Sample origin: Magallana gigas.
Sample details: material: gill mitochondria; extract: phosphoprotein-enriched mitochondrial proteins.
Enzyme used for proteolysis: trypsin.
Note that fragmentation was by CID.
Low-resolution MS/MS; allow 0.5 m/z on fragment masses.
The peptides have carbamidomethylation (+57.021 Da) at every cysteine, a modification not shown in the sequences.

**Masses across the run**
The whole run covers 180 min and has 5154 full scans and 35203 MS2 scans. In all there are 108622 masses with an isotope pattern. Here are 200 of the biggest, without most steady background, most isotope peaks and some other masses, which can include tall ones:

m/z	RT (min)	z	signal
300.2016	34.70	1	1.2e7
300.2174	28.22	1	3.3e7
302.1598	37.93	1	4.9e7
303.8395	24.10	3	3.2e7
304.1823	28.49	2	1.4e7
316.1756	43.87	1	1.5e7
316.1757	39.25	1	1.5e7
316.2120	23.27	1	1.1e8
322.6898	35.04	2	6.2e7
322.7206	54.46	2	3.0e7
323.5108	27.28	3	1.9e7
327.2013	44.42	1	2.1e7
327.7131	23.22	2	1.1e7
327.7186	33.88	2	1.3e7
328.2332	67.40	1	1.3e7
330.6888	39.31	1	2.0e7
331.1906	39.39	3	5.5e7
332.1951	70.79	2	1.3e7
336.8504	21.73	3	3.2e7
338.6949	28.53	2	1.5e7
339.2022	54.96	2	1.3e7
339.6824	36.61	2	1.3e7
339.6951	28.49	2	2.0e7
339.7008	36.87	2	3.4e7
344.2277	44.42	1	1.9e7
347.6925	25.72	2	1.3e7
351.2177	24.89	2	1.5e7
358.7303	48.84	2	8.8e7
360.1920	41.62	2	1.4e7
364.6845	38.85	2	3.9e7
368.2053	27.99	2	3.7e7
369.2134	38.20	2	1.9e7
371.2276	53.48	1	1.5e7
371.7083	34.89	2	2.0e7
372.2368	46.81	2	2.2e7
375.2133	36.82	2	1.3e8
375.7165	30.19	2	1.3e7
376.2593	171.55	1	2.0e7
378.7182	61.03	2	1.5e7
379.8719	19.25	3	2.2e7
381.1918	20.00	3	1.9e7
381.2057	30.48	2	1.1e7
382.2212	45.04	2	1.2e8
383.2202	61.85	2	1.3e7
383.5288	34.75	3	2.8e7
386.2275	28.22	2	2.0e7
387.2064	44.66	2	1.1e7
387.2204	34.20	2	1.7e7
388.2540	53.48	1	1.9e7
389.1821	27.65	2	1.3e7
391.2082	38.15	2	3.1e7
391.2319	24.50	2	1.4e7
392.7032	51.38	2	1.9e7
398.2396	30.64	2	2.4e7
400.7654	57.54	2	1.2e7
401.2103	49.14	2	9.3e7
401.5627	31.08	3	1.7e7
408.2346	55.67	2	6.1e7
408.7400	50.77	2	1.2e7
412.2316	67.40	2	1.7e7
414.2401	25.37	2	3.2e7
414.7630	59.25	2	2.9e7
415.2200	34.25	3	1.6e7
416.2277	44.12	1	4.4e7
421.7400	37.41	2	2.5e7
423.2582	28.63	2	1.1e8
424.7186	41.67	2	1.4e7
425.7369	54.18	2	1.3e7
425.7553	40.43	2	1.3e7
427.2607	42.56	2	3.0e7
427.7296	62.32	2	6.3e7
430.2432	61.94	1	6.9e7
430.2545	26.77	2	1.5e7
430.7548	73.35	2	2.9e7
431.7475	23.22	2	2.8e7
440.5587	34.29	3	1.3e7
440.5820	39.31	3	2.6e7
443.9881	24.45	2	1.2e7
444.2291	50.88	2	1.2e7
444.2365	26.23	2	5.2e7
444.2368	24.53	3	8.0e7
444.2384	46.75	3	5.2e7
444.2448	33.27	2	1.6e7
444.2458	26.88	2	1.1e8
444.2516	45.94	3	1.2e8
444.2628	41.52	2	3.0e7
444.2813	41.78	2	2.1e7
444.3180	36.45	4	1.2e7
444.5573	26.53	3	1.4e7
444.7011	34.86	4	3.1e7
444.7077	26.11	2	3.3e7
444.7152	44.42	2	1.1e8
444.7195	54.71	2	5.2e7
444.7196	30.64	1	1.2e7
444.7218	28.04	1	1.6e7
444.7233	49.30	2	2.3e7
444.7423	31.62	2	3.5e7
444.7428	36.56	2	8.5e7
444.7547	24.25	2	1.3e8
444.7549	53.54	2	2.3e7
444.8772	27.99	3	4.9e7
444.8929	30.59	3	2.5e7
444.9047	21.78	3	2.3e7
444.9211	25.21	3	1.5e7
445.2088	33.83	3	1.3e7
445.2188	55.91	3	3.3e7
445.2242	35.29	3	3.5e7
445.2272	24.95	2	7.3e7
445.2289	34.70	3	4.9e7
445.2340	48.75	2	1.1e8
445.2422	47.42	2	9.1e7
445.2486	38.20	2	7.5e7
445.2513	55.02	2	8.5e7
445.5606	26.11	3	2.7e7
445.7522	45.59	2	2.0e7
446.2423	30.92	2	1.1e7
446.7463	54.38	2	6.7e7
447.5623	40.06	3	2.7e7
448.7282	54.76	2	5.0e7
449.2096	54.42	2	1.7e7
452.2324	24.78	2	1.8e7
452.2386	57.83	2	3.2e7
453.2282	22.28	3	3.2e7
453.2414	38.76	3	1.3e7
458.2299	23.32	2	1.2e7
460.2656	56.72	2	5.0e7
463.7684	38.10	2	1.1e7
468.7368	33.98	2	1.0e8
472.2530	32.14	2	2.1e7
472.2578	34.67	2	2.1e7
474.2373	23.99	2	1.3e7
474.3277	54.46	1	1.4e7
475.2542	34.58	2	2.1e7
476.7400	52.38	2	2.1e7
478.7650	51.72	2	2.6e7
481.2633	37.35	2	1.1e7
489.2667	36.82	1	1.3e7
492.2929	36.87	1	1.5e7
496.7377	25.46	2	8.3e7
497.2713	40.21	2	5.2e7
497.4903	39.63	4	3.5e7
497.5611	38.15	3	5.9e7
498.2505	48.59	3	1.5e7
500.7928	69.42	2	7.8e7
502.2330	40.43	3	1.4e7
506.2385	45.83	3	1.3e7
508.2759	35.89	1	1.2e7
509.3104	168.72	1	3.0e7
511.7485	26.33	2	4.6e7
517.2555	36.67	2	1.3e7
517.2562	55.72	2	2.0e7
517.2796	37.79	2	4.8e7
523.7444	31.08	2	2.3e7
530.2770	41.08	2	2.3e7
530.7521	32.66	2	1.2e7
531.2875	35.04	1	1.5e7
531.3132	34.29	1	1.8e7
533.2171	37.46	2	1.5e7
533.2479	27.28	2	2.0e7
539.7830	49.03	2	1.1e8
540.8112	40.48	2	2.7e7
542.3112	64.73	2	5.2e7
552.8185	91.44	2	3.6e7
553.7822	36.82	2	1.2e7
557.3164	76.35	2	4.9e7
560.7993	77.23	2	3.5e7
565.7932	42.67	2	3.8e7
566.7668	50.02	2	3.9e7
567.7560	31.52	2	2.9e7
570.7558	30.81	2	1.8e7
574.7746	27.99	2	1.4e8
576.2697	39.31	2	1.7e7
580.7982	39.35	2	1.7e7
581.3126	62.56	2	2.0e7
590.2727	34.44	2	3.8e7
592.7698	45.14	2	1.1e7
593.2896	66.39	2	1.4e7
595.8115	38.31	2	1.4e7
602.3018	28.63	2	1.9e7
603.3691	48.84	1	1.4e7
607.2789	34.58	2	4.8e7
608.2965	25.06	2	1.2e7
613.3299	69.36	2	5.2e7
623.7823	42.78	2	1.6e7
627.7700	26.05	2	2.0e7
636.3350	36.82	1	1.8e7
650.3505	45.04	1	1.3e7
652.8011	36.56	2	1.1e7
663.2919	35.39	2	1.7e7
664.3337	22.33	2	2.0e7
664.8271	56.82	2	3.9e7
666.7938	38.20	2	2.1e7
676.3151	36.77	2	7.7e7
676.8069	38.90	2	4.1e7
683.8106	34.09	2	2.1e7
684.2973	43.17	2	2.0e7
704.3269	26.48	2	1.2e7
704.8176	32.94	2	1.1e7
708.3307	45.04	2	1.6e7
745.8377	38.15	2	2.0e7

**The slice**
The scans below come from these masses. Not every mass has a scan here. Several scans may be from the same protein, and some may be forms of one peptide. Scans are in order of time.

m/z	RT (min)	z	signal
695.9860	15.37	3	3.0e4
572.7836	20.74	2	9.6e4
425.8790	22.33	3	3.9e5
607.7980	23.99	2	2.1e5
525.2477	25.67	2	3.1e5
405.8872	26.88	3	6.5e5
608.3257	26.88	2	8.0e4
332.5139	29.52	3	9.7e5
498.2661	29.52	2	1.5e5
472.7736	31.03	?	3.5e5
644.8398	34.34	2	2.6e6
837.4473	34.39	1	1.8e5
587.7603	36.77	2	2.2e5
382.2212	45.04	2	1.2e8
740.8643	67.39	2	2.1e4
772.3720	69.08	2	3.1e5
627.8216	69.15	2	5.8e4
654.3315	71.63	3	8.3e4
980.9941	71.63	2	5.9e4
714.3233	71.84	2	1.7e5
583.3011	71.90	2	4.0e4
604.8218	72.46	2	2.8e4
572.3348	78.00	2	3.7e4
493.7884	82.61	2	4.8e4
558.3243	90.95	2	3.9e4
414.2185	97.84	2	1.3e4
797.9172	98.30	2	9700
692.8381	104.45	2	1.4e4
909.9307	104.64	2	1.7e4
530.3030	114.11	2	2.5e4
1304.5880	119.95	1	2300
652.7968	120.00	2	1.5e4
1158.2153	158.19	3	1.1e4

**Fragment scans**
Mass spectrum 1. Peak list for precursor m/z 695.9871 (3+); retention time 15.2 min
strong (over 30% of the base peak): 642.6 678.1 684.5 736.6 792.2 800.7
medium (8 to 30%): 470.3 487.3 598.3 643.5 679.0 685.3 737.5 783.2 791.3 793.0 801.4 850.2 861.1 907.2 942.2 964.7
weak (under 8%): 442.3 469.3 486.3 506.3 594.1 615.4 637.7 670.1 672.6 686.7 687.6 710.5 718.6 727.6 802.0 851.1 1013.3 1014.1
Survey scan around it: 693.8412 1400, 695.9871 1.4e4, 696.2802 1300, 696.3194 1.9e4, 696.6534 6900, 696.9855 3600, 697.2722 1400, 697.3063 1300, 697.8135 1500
Peak labels: b5-H2O = 469.3, b5-NH3 = 470.3, b5 = 487.3, y5 = 506.3, y11++ = 594.1, b6-NH3 = 598.3, b6 = 615.4, y12++ = 642.6, y14++ = 736.6, b15++ or y15-H2O++ = 791.3, y15++ = 800.7, y16++ = 850.2, y17++ = 907.2, y18++ = 964.7
Rank 1: ASN(deam)NVQSTPNSENHVGNSTK
Confidence in the match: speculative, 35%
Could also be: ASNN(deam)VQSTPNSENHVGNSTK (speculative, 25%); ASNNVQSTPNSEN(deam)HVGNSTK (speculative, 10%); ASNNVQSTPN(deam)SENHVGNSTK (speculative, 5%)
The fragments leave the site open.

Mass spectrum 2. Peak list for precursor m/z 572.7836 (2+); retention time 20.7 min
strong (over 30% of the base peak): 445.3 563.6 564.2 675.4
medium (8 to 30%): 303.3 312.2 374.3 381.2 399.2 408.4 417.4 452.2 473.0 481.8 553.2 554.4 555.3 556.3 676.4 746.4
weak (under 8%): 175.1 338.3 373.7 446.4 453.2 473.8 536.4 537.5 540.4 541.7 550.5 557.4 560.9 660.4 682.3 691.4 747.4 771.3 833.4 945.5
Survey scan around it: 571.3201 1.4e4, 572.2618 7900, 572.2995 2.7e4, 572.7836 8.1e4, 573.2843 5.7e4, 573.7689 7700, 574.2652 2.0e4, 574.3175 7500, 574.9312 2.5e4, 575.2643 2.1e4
Peak labels: y1 = 175.1, y2 = 303.3, b3 = 312.2, y6++ = 338.3, y3 = 374.3, b4-H2O = 381.2, b4 = 399.2, y8-H2O++ = 408.4, y8++ = 417.4, y4 = 445.3, y4 isotope = 446.4, b5-H2O = 452.2, y9-H2O++ = 473.0, y9++ = 481.8, p-H2O++ = 563.6, y6 = 675.4, y6 isotope = 676.4, b7-H2O = 682.3, y7 = 746.4, y7 isotope = 747.4, b8 = 771.3, y8 = 833.4, y9-NH3 = 945.5
Rank 1: (pyro)-QAESATEAAKR
Confidence in the match: firm, 99%

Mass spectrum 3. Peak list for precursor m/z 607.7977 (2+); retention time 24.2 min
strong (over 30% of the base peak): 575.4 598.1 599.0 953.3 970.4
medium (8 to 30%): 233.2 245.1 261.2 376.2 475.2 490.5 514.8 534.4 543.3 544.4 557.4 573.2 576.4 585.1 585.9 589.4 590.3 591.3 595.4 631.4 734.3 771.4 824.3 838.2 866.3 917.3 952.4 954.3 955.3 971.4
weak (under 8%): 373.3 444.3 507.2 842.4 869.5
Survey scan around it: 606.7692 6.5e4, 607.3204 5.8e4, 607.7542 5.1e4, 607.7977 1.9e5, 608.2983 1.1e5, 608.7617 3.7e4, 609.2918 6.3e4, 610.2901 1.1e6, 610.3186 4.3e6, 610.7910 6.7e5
Peak labels: y2 = 245.1, y3 = 373.3, y4 = 444.3, b10++ = 534.4, y10++ = 557.4, y5 = 573.2, p-H2O++ = 599.0, b7 = 771.4, b8-H2O = 824.3, b8 = 842.4, y8 = 917.3, b9-H2O = 952.4, b9-NH3 = 953.3, b9-NH3 isotope = 954.3, b9 = 970.4, b9 isotope = 971.4
Rank 1: TPVDTQEAKPE
Confidence in the match: firm, 99%

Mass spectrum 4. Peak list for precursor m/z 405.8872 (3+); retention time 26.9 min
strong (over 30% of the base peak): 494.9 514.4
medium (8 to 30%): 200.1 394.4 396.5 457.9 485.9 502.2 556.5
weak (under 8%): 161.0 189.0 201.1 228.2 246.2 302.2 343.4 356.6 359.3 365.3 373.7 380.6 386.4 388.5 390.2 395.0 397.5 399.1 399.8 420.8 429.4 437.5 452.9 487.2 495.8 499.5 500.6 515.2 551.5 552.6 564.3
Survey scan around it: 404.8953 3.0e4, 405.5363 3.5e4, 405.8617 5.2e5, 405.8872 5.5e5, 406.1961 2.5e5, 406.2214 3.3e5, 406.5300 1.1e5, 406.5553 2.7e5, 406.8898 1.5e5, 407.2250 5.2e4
Peak labels: a2 = 200.1, y2 = 246.2, b8++ or y8-H2O++ = 485.9, y8++ = 494.9, y9++ = 551.5
Rank 1: NIDRETQLAR
Confidence in the match: firm, 99%

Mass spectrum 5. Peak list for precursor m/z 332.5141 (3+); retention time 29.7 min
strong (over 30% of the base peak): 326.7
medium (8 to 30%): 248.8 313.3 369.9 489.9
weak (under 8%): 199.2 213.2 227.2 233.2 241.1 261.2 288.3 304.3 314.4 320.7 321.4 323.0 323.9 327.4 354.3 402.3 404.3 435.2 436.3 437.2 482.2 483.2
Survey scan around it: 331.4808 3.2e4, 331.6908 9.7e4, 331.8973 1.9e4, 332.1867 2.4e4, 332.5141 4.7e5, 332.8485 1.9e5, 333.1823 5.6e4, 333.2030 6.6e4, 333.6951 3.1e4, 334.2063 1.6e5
Peak labels: y4++ = 248.8, y5-H2O++ = 304.3, y5++ = 313.3, p-H2O+++ = 326.7, b3-NH3 = 354.3, y6++ = 369.9
Rank 1: QELEAHLR
Confidence in the match: firm, 99%

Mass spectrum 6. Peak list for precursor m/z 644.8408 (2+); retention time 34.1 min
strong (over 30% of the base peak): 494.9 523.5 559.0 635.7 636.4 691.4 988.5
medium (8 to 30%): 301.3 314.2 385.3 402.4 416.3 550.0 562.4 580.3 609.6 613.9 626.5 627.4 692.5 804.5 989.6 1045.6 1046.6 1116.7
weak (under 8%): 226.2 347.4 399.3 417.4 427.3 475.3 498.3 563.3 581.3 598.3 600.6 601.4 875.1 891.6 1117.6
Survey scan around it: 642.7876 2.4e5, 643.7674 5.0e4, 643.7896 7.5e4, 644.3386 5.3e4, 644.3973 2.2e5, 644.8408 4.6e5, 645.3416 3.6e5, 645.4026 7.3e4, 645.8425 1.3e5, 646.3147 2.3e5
Peak labels: b3-H2O = 226.2, b4 = 301.3, y3 = 347.4, y4 = 475.3, y9++ = 494.9, y10++ = 523.5, y11-H2O++ = 550.0, y11++ = 559.0, y5 = 562.4, y5 isotope = 563.3, b7-H2O = 580.3, b7 = 598.3, y12-H2O++ = 600.6, y12++ = 609.6, p-H2O++ = 635.7, y6 = 691.4, y6 isotope = 692.5, y7 = 804.5, y8 = 891.6, y9 = 988.5, y9 isotope = 989.6, y10 = 1045.6, y10 isotope = 1046.6, y11 = 1116.7, y11 isotope = 1117.6
Rank 1: ATAGPSIESQTVK
Confidence in the match: firm, 99%

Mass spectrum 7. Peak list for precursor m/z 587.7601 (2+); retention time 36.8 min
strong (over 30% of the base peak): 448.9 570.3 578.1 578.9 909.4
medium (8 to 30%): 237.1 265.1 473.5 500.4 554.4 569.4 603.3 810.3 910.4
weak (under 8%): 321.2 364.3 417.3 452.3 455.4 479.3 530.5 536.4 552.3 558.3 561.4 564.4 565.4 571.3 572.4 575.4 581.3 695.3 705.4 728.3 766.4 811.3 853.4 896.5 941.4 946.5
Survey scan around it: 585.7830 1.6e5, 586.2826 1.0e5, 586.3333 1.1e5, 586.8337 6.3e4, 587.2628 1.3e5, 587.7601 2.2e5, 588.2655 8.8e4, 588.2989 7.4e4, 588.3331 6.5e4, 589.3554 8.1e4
Peak labels: y4 = 417.3, b5-H2O = 554.4, p-H2O++ = 578.9, y6 = 603.3, y7 = 766.4, y8 = 853.4
Rank 1: SSFSYGEGNAR
Confidence in the match: good, 95%

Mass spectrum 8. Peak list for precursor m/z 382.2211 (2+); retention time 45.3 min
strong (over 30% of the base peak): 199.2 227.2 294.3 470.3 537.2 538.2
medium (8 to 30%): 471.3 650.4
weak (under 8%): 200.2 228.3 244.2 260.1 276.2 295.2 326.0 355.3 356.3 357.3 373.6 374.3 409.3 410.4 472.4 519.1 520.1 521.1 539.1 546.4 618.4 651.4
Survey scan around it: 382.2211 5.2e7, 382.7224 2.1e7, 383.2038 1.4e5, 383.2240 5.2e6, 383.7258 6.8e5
Peak labels: none
Rank 1: unassigned

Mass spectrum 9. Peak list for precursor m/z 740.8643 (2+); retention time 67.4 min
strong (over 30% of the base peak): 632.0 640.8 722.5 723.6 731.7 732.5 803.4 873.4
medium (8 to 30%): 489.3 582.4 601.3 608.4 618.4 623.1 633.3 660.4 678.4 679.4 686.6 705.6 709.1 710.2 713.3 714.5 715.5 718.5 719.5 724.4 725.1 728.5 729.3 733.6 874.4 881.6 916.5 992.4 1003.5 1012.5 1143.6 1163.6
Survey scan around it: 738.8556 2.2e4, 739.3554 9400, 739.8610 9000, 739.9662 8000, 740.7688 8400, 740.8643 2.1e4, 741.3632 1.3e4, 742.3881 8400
Peak labels: y4 = 489.3, y10++ = 582.4, y5-NH3 = 601.3, y5 = 618.4, y11++ = 632.0, b6-H2O = 660.4, b6 = 678.4, b6 isotope = 679.4, y12++ = 705.6, p-H2O++ = 731.7, y7 = 803.4, y8 = 916.5, b9 = 992.4, y9 = 1003.5, y10 = 1163.6
Rank 1: AFVCSLANENTVR
Confidence in the match: firm, 99%

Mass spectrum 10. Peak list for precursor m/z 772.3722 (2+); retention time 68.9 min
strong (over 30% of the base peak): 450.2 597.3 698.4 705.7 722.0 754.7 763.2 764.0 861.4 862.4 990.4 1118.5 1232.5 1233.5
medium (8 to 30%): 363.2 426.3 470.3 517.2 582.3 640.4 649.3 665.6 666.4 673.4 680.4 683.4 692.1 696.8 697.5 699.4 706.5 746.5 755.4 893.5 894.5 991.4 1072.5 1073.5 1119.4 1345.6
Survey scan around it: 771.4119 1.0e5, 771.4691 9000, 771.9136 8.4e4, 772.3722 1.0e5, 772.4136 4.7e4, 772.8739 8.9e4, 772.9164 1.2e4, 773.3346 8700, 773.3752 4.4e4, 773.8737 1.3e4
Peak labels: y3 = 363.2, b4 = 426.3, y4 = 450.2, y5 = 597.3, y11++ = 673.4, y6-H2O = 680.4, b6 = 683.4, y6 = 698.4, y6 isotope = 699.4, y12++ = 722.0, p-H2O++ = 763.2, y7 = 861.4, y7 isotope = 862.4, y8 = 990.4, y8 isotope = 991.4, y9 = 1118.5, y9 isotope = 1119.4, y10 = 1232.5, y10 isotope = 1233.5, y11 = 1345.6
Rank 1: TPLNQEYTFSSTR
Confidence in the match: firm, 99%

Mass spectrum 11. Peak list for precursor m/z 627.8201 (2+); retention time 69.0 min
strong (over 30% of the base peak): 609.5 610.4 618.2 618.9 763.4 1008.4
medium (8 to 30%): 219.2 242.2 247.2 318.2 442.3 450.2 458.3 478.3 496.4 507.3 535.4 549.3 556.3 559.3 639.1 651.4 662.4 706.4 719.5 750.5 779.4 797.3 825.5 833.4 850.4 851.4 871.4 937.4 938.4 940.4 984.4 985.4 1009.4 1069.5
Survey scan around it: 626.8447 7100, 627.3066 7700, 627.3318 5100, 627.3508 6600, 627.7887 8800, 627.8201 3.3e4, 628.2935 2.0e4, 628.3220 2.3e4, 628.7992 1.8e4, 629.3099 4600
Peak labels: a2 = 219.2, b2 = 247.2, b3 = 318.2, y4 = 458.3, b6 = 549.3, y5 = 559.3, p-H2O++ = 618.9, y6 = 706.4, y7 = 763.4, b8-H2O = 779.4, b8 = 797.3, y8-NH3 = 833.4, y8 = 850.4, y8 isotope = 851.4, y9 = 937.4, y9 isotope = 938.4, y10 = 1008.4
Rank 1: FVASSGFTPDVK
Confidence in the match: firm, 99%

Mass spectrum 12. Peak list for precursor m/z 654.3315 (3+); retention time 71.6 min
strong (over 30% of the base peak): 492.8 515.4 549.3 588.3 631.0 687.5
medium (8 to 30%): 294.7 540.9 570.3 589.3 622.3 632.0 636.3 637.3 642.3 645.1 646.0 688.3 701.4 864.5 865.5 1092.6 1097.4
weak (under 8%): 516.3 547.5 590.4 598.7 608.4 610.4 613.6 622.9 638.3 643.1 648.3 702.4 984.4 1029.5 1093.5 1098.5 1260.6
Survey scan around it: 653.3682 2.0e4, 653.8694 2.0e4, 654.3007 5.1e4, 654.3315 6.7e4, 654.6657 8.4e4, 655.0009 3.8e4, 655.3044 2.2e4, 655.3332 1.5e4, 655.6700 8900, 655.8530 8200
Peak labels: y5++ = 294.7, b9++ = 492.8, b10++ = 549.3, y5-H2O = 570.3, y5 = 588.3, y5 isotope = 589.3, b11-H2O++ or b11-NH3++ = 622.3, b11++ = 631.0, p-H2O+++ = 648.3, b12++ = 687.5, y6 = 701.4, y6 isotope = 702.4, y7 = 864.5, y7 isotope = 865.5, b9 = 984.4, b10 = 1097.4, b10 isotope = 1098.5, b11 = 1260.6
Rank 1: NLNQNSQNALYIPTNTR
Confidence in the match: good, 90%

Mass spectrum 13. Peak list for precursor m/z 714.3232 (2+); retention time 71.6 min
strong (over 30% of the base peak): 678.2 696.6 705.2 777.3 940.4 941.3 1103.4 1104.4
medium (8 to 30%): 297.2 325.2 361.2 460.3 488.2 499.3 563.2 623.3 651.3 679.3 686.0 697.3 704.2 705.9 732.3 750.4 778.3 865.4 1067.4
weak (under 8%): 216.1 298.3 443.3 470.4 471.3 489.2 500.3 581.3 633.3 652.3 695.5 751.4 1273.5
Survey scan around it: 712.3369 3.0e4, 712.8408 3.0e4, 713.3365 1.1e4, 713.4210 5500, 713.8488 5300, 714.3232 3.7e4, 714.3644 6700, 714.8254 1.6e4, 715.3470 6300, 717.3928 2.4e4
Peak labels: a4 = 297.2, b4 = 325.2, y3 = 361.2, a5 = 460.3, b5-H2O = 470.4, b5 = 488.2, b5 isotope = 489.2, y5 = 563.2, a6 = 623.3, b6-H2O = 633.3, b6 = 651.3, b6 isotope = 652.3, y6 = 678.2, y6 isotope = 679.3, y12++ = 686.0, p-H2O++ = 705.2, b7-H2O = 732.3, b7 = 750.4, b7 isotope = 751.4, y7 = 777.3, y7 isotope = 778.3, b8 = 865.4, y8 = 940.4, y8 isotope = 941.3, b10 = 1067.4, y9 = 1103.4, y9 isotope = 1104.4, y11 = 1273.5
Rank 1: GPGLYYVDSDGER
Confidence in the match: firm, 99%

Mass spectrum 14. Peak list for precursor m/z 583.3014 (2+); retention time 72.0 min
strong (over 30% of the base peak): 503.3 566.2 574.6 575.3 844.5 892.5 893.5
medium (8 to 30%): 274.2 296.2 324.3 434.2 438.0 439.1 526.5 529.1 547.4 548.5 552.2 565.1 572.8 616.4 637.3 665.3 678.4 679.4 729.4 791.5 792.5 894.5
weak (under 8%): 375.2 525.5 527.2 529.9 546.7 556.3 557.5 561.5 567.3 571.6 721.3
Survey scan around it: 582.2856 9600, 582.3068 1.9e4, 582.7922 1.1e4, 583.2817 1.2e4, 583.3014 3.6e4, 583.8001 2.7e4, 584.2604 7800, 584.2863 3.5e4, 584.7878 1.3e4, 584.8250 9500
Peak labels: b2 or y5++ = 274.2, b3 = 375.2, y4 = 434.2, y5 = 547.4, p-H2O++ = 574.6, y6 = 678.4, y7 = 791.5, y8 = 892.5
Rank 1: LCTLMIETGK
Confidence in the match: firm, 99%

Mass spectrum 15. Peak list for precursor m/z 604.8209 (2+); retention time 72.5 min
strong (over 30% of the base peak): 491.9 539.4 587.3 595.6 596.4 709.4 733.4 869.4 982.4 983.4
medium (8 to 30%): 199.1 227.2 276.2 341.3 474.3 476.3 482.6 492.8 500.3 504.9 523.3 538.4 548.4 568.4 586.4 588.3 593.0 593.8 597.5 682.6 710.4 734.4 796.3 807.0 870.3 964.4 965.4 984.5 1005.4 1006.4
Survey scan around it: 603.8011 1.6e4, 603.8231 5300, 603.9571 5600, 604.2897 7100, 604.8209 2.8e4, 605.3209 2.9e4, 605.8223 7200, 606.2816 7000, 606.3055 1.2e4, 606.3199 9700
Peak labels: a2 = 199.1, b2 = 227.2, y9++ = 491.9, b4 = 500.3, y5 = 523.3, b5-H2O or y10-H2O++ = 539.4, y10++ = 548.4, p-H2O++ = 595.6, y7 = 709.4, y7 isotope = 710.4, y8 = 869.4, y8 isotope = 870.3, y9 = 982.4, y9 isotope = 983.4, b9 = 1005.4, b9 isotope = 1006.4
Rank 1: IILCGEYGVGK
Confidence in the match: firm, 99%

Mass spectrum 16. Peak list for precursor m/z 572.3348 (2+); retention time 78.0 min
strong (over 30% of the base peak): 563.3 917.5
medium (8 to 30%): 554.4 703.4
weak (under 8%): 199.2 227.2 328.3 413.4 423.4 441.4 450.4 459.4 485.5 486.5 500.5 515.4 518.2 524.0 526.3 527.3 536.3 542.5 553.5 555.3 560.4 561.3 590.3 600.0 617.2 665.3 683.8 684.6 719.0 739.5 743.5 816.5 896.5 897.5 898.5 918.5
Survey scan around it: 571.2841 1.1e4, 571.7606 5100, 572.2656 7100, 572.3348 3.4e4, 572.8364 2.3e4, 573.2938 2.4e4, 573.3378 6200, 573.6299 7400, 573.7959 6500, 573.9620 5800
Peak labels: a2 = 199.2, b2 = 227.2, b3 = 328.3, b4-H2O = 423.4, b4 = 441.4, b5-H2O = 536.3, b5 = 554.4, b5 isotope = 555.3, p-H2O++ = 563.3, y5 = 590.3, y6 = 703.4, y7 = 816.5, y8 = 917.5, y8 isotope = 918.5
Rank 1: LLTLINEEAK
Confidence in the match: firm, 99%

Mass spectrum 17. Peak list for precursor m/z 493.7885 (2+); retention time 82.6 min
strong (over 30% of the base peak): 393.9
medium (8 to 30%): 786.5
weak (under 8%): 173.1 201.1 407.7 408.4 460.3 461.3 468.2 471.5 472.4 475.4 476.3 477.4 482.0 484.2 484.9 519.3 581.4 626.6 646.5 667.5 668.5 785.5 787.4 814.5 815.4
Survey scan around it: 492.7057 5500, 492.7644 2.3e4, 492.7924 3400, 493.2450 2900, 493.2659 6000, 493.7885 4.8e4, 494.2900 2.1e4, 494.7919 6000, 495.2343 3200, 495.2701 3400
Peak labels: a2 = 173.1, b2 = 201.1, y7++ = 393.9, b5 = 468.2, p-H2O++ = 484.9, b6 = 581.4, y7 = 786.5, y7 isotope = 787.4
Rank 1: SLPGLIQMK
Confidence in the match: good, 90%

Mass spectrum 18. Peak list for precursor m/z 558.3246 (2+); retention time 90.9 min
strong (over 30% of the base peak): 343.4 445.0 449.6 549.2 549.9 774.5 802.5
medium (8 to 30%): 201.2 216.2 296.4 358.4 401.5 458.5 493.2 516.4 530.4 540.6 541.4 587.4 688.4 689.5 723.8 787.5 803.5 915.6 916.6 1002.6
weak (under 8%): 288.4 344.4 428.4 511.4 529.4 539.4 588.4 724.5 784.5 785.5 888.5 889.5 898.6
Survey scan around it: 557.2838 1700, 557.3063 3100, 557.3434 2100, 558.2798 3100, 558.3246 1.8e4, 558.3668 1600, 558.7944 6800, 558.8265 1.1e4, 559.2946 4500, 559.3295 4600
Peak labels: b2 = 201.2, y2 = 288.4, b3-H2O = 296.4, y3 = 401.5, b4 = 428.4, y8++ = 458.5, b5-H2O = 511.4, y4 = 516.4, b5 = 529.4, p-H2O++ = 549.2, y5 = 587.4, y5 isotope = 588.4, y6 = 688.4, y6 isotope = 689.5, y7-H2O = 784.5, y7-NH3 = 785.5, y7 = 802.5, y7 isotope = 803.5, y8-NH3 = 898.6, y8 = 915.6, y8 isotope = 916.6, y9 = 1002.6
Rank 1: ISINTADILR
Confidence in the match: firm, 99%

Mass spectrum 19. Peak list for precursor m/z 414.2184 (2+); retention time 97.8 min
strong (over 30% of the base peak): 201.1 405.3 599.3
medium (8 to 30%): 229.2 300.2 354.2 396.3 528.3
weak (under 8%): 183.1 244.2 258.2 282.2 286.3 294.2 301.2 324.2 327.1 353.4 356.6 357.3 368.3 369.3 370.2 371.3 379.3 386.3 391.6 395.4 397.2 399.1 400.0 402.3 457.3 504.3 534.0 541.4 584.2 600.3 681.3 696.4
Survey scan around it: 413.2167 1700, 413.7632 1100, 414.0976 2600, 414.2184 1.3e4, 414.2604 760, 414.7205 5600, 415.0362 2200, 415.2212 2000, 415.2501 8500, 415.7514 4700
Peak labels: a2 = 201.1, b2 = 229.2, b3-H2O = 282.2, y2 = 294.2, b3 = 300.2, b4-NH3 = 354.2, b4 = 371.3, p-H2O++ = 405.3, y3 = 457.3, y4 = 528.3, y5 = 599.3, y5 isotope = 600.3
Rank 1: DLAAYFK
Confidence in the match: firm, 99%

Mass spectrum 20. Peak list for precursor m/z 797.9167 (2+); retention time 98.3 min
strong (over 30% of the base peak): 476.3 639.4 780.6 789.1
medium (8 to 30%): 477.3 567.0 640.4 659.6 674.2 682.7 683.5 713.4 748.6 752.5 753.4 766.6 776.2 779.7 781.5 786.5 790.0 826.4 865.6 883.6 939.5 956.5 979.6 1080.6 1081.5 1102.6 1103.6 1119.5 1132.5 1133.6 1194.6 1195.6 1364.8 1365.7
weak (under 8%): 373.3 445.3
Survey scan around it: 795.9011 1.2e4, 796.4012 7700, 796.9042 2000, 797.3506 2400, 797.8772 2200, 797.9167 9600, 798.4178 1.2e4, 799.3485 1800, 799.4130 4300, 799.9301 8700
Peak labels: a4 = 373.3, y4 = 476.3, y4 isotope = 477.3, y5 = 639.4, y5 isotope = 640.4, b7-NH3 = 713.4, y13++ = 748.6, y6 = 752.5, y6 isotope = 753.4, p-H2O++ = 789.1, b8-NH3 = 826.4, y7 = 865.6, b9-NH3 = 939.5, b9 = 956.5, y8 = 979.6, y9 = 1080.6, y9 isotope = 1081.5, b10-NH3 = 1102.6, b10-NH3 isotope = 1103.6, b10 = 1119.5, y10 = 1194.6, y10 isotope = 1195.6, y12 = 1364.8, y12 isotope = 1365.7
Rank 1: VMGLNTNLLYSQNK
Confidence in the match: firm, 99%

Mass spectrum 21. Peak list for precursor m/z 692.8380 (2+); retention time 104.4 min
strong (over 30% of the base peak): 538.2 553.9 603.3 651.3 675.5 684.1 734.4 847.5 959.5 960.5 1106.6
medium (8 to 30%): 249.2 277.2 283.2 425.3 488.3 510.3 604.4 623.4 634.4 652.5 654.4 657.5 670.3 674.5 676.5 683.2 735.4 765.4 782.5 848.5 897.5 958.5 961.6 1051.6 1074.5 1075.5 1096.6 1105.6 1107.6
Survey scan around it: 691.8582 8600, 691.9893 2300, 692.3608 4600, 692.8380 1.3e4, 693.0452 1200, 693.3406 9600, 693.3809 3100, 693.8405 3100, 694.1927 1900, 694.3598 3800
Peak labels: a2 = 283.2, b3 = 425.3, y4 = 488.3, a4 = 510.3, b4 or y9++ = 538.2, y5 = 603.3, y5 isotope = 604.4, a5 = 623.4, b5-NH3 = 634.4, b5 = 651.3, b5 isotope = 652.5, p-H2O++ = 684.1, y6 = 734.4, y6 isotope = 735.4, b6-NH3 = 765.4, b6 = 782.5, y7 = 847.5, y7 isotope = 848.5, b7 = 897.5, y8 = 960.5, y8 isotope = 961.6, y9 = 1074.5, y9 isotope = 1075.5, b9 = 1096.6
Rank 1: YFNILMDQANR
Confidence in the match: firm, 99%

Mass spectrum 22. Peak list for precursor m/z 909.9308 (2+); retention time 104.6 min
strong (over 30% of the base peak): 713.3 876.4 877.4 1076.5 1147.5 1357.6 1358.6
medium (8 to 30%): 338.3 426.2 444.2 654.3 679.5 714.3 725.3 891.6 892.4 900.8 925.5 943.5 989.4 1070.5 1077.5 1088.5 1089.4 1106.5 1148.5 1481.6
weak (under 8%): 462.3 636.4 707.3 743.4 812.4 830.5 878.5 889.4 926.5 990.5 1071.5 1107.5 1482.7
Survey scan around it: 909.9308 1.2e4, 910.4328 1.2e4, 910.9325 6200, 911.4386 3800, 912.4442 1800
Peak labels: y2 = 338.3, b5-H2O = 444.2, b5 = 462.3, b7-H2O = 654.3, y11++ = 679.5, y5 = 713.3, y5 isotope = 714.3, b8-H2O = 725.3, b8 = 743.4, b9-H2O = 812.4, b9 = 830.5, y6 = 876.4, y6 isotope = 877.4, p-H2O++ = 900.8, b10-H2O = 925.5, b10 = 943.5, y7 = 989.4, y7 isotope = 990.5, y8 = 1076.5, y8 isotope = 1077.5, b11-H2O = 1088.5, b11-H2O isotope = 1089.4, b11 = 1106.5, b11 isotope = 1107.5, y9 = 1147.5, y9 isotope = 1148.5, y11 = 1357.6, y11 isotope = 1358.6, b14 = 1481.6, b14 isotope = 1482.7
Rank 1: STDGTPIASIYPYDYR
Confidence in the match: good, 90%

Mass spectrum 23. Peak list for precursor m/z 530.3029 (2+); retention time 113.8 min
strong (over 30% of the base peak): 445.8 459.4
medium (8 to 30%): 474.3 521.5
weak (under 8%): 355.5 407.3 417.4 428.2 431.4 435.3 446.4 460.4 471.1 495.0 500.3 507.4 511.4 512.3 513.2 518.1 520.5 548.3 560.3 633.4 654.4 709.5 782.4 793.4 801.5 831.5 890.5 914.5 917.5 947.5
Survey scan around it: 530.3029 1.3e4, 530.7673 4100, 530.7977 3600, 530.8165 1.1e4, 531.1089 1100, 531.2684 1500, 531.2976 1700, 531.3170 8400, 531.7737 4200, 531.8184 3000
Peak labels: y3 = 446.4, y7++ = 459.4, p-H2O++ = 521.5, b7-H2O = 782.4, y7 = 917.5
Rank 1: AAPFINWLK
Confidence in the match: good, 95%

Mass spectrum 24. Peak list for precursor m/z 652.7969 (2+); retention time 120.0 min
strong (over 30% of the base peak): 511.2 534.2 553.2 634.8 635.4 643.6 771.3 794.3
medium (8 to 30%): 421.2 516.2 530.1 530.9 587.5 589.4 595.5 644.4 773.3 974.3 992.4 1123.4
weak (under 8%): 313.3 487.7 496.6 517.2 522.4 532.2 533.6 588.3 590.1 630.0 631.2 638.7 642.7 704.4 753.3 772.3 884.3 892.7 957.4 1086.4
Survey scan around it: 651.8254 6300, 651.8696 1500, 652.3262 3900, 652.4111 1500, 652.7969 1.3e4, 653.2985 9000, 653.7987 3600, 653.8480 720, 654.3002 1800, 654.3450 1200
Peak labels: y2 = 313.3, b3 = 421.2, y4 = 511.2, b4-H2O = 516.2, b4 = 534.2, b5 = 631.2, p-H2O++ = 643.6, y6-H2O = 753.3, y6 = 771.3, y6 isotope = 772.3, b6 = 794.3, y7 = 884.3, b8-H2O = 974.3, b8 = 992.4, b9 = 1123.4
Rank 1: QYEIPYPTMY
Confidence in the match: firm, 99%

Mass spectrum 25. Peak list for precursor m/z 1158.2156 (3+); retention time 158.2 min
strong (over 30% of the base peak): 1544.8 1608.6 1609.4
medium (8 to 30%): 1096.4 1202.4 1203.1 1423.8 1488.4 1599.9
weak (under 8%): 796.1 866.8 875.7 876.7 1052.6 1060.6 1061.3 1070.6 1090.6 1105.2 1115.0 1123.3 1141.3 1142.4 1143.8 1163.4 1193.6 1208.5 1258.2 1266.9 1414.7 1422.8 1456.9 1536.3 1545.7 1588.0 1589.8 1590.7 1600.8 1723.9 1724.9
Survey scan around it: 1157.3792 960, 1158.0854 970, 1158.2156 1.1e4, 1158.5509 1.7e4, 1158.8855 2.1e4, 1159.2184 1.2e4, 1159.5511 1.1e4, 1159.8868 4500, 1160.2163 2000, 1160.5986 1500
Peak labels: b16++ = 875.7, b19++ = 1060.6, y10 = 1070.6, b20++ = 1096.4, y20++ = 1141.3, b22++ = 1202.4, y26++ = 1456.9, b15 = 1589.8, b15 isotope = 1590.7, b29++ = 1608.6, y16 = 1723.9, y16 isotope = 1724.9
Rank 1: GIEGGFGSDCLVHLFCPLCALVQDAQEIQPAA
Confidence in the match: good, 90%

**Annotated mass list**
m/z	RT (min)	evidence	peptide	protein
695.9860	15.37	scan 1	ASN(deam)NVQSTPNSENHVGNSTK (only a guess)	FERM domain-containing protein (A0A8W8HWX9), if the peptide is right
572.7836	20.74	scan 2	(pyro)-QAESATEAAKR	Endoplasmic reticulum transmembrane protein (K1S3U6)
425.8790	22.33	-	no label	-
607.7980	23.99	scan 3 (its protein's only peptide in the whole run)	TPVDTQEAKPE	Malate dehydrogenase, cytoplasmic (K1QKI3) (rests on one peptide)
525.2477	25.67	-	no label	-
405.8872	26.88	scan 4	NIDRETQLAR	Cadherin-23 (K1PXB6)
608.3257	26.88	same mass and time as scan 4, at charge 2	NIDRETQLAR	Cadherin-23 (K1PXB6)
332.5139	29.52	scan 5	QELEAHLR	Cadherin-23 (K1PXB6)
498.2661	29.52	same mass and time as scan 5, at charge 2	QELEAHLR	Cadherin-23 (K1PXB6)
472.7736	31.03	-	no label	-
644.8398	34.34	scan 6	ATAGPSIESQTVK	Proteasome subunit beta (A0A8W8K5U1)
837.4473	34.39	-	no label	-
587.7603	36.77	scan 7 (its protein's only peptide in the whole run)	SSFSYGEGNAR	long-chain-fatty-acid--CoA ligase (A0A8W8HY04) (rests on one peptide)
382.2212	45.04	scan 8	no label	-
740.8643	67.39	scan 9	AFVCSLANENTVR	Transducin beta-like protein 2 (A0A8W8KC37)
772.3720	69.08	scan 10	TPLNQEYTFSSTR	Uncharacterized protein (K1QRY9)
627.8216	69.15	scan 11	FVASSGFTPDVK	Transducin beta-like protein 2 (A0A8W8KC37)
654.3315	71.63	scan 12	NLNQNSQNALYIPTNTR	Cadherin-23 (K1PXB6)
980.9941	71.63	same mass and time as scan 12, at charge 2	NLNQNSQNALYIPTNTR	Cadherin-23 (K1PXB6)
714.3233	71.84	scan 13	GPGLYYVDSDGER	Proteasome subunit beta (A0A8W8K5U1)
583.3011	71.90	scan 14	LCTLMIETGK	BAR domain-containing protein (A0A8W8KF63)
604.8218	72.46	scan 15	IILCGEYGVGK	Ras-related protein Rab-12 (K1QYQ0)
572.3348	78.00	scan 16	LLTLINEEAK	Endoplasmic reticulum transmembrane protein (K1S3U6)
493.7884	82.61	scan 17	SLPGLIQMK	Poly [ADP-ribose] polymerase (A0A8W8MAC8)
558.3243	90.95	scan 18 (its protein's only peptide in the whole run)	ISINTADILR	Uncharacterized protein (A0A8W8LQA4) (rests on one peptide)
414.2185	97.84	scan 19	DLAAYFK	BAR domain-containing protein (A0A8W8KF63)
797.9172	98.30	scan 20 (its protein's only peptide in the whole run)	VMGLNTNLLYSQNK	Acid sphingomyelinase-like phosphodiesterase 3b (K1QMT4) (rests on one peptide)
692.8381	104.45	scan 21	YFNILMDQANR	BAR domain-containing protein (A0A8W8KF63)
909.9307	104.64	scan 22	STDGTPIASIYPYDYR	Cadherin-23 (K1PXB6)
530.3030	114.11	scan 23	AAPFINWLK	Eukaryotic translation initiation factor 5 (K1Q8L9)
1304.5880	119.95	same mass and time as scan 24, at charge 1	QYEIPYPTMY	Glutathione S-transferase 3, mitochondrial (A0A8W8KKF6)
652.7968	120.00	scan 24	QYEIPYPTMY	Glutathione S-transferase 3, mitochondrial (A0A8W8KKF6)
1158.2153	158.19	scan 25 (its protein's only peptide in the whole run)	GIEGGFGSDCLVHLFCPLCALVQDAQEIQPAA	Uncharacterized protein (A0A8W8M4B8) (rests on one peptide)

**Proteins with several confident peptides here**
- Scans 2 and 16: 2 peptides of Endoplasmic reticulum transmembrane protein (CGI_10020710, K1S3U6, Magallana gigas). These scans cover residues 131-140 and 151-161 of its 331 residues.
- Scans 4, 5, 12 and 22: 4 peptides of Cadherin-23 (CGI_10025805, K1PXB6, Magallana gigas). These scans cover residues 389-398, 908-923, 1544-1551 and 1710-1726 of its 1872 residues.
- Scans 6 and 13: 2 peptides of Proteasome subunit beta (A0A8W8K5U1, Magallana gigas). These scans cover residues 96-108 and 184-196 of its 282 residues.
- Scans 9 and 11: 2 peptides of Transducin beta-like protein 2 (A0A8W8KC37, Magallana gigas). These scans cover residues 155-167 and 248-259 of its 457 residues.
- Scans 14, 19 and 21: 3 peptides of BAR domain-containing protein (A0A8W8KF63, Magallana gigas). These scans cover residues 41-50, 65-71 and 99-109 of its 259 residues.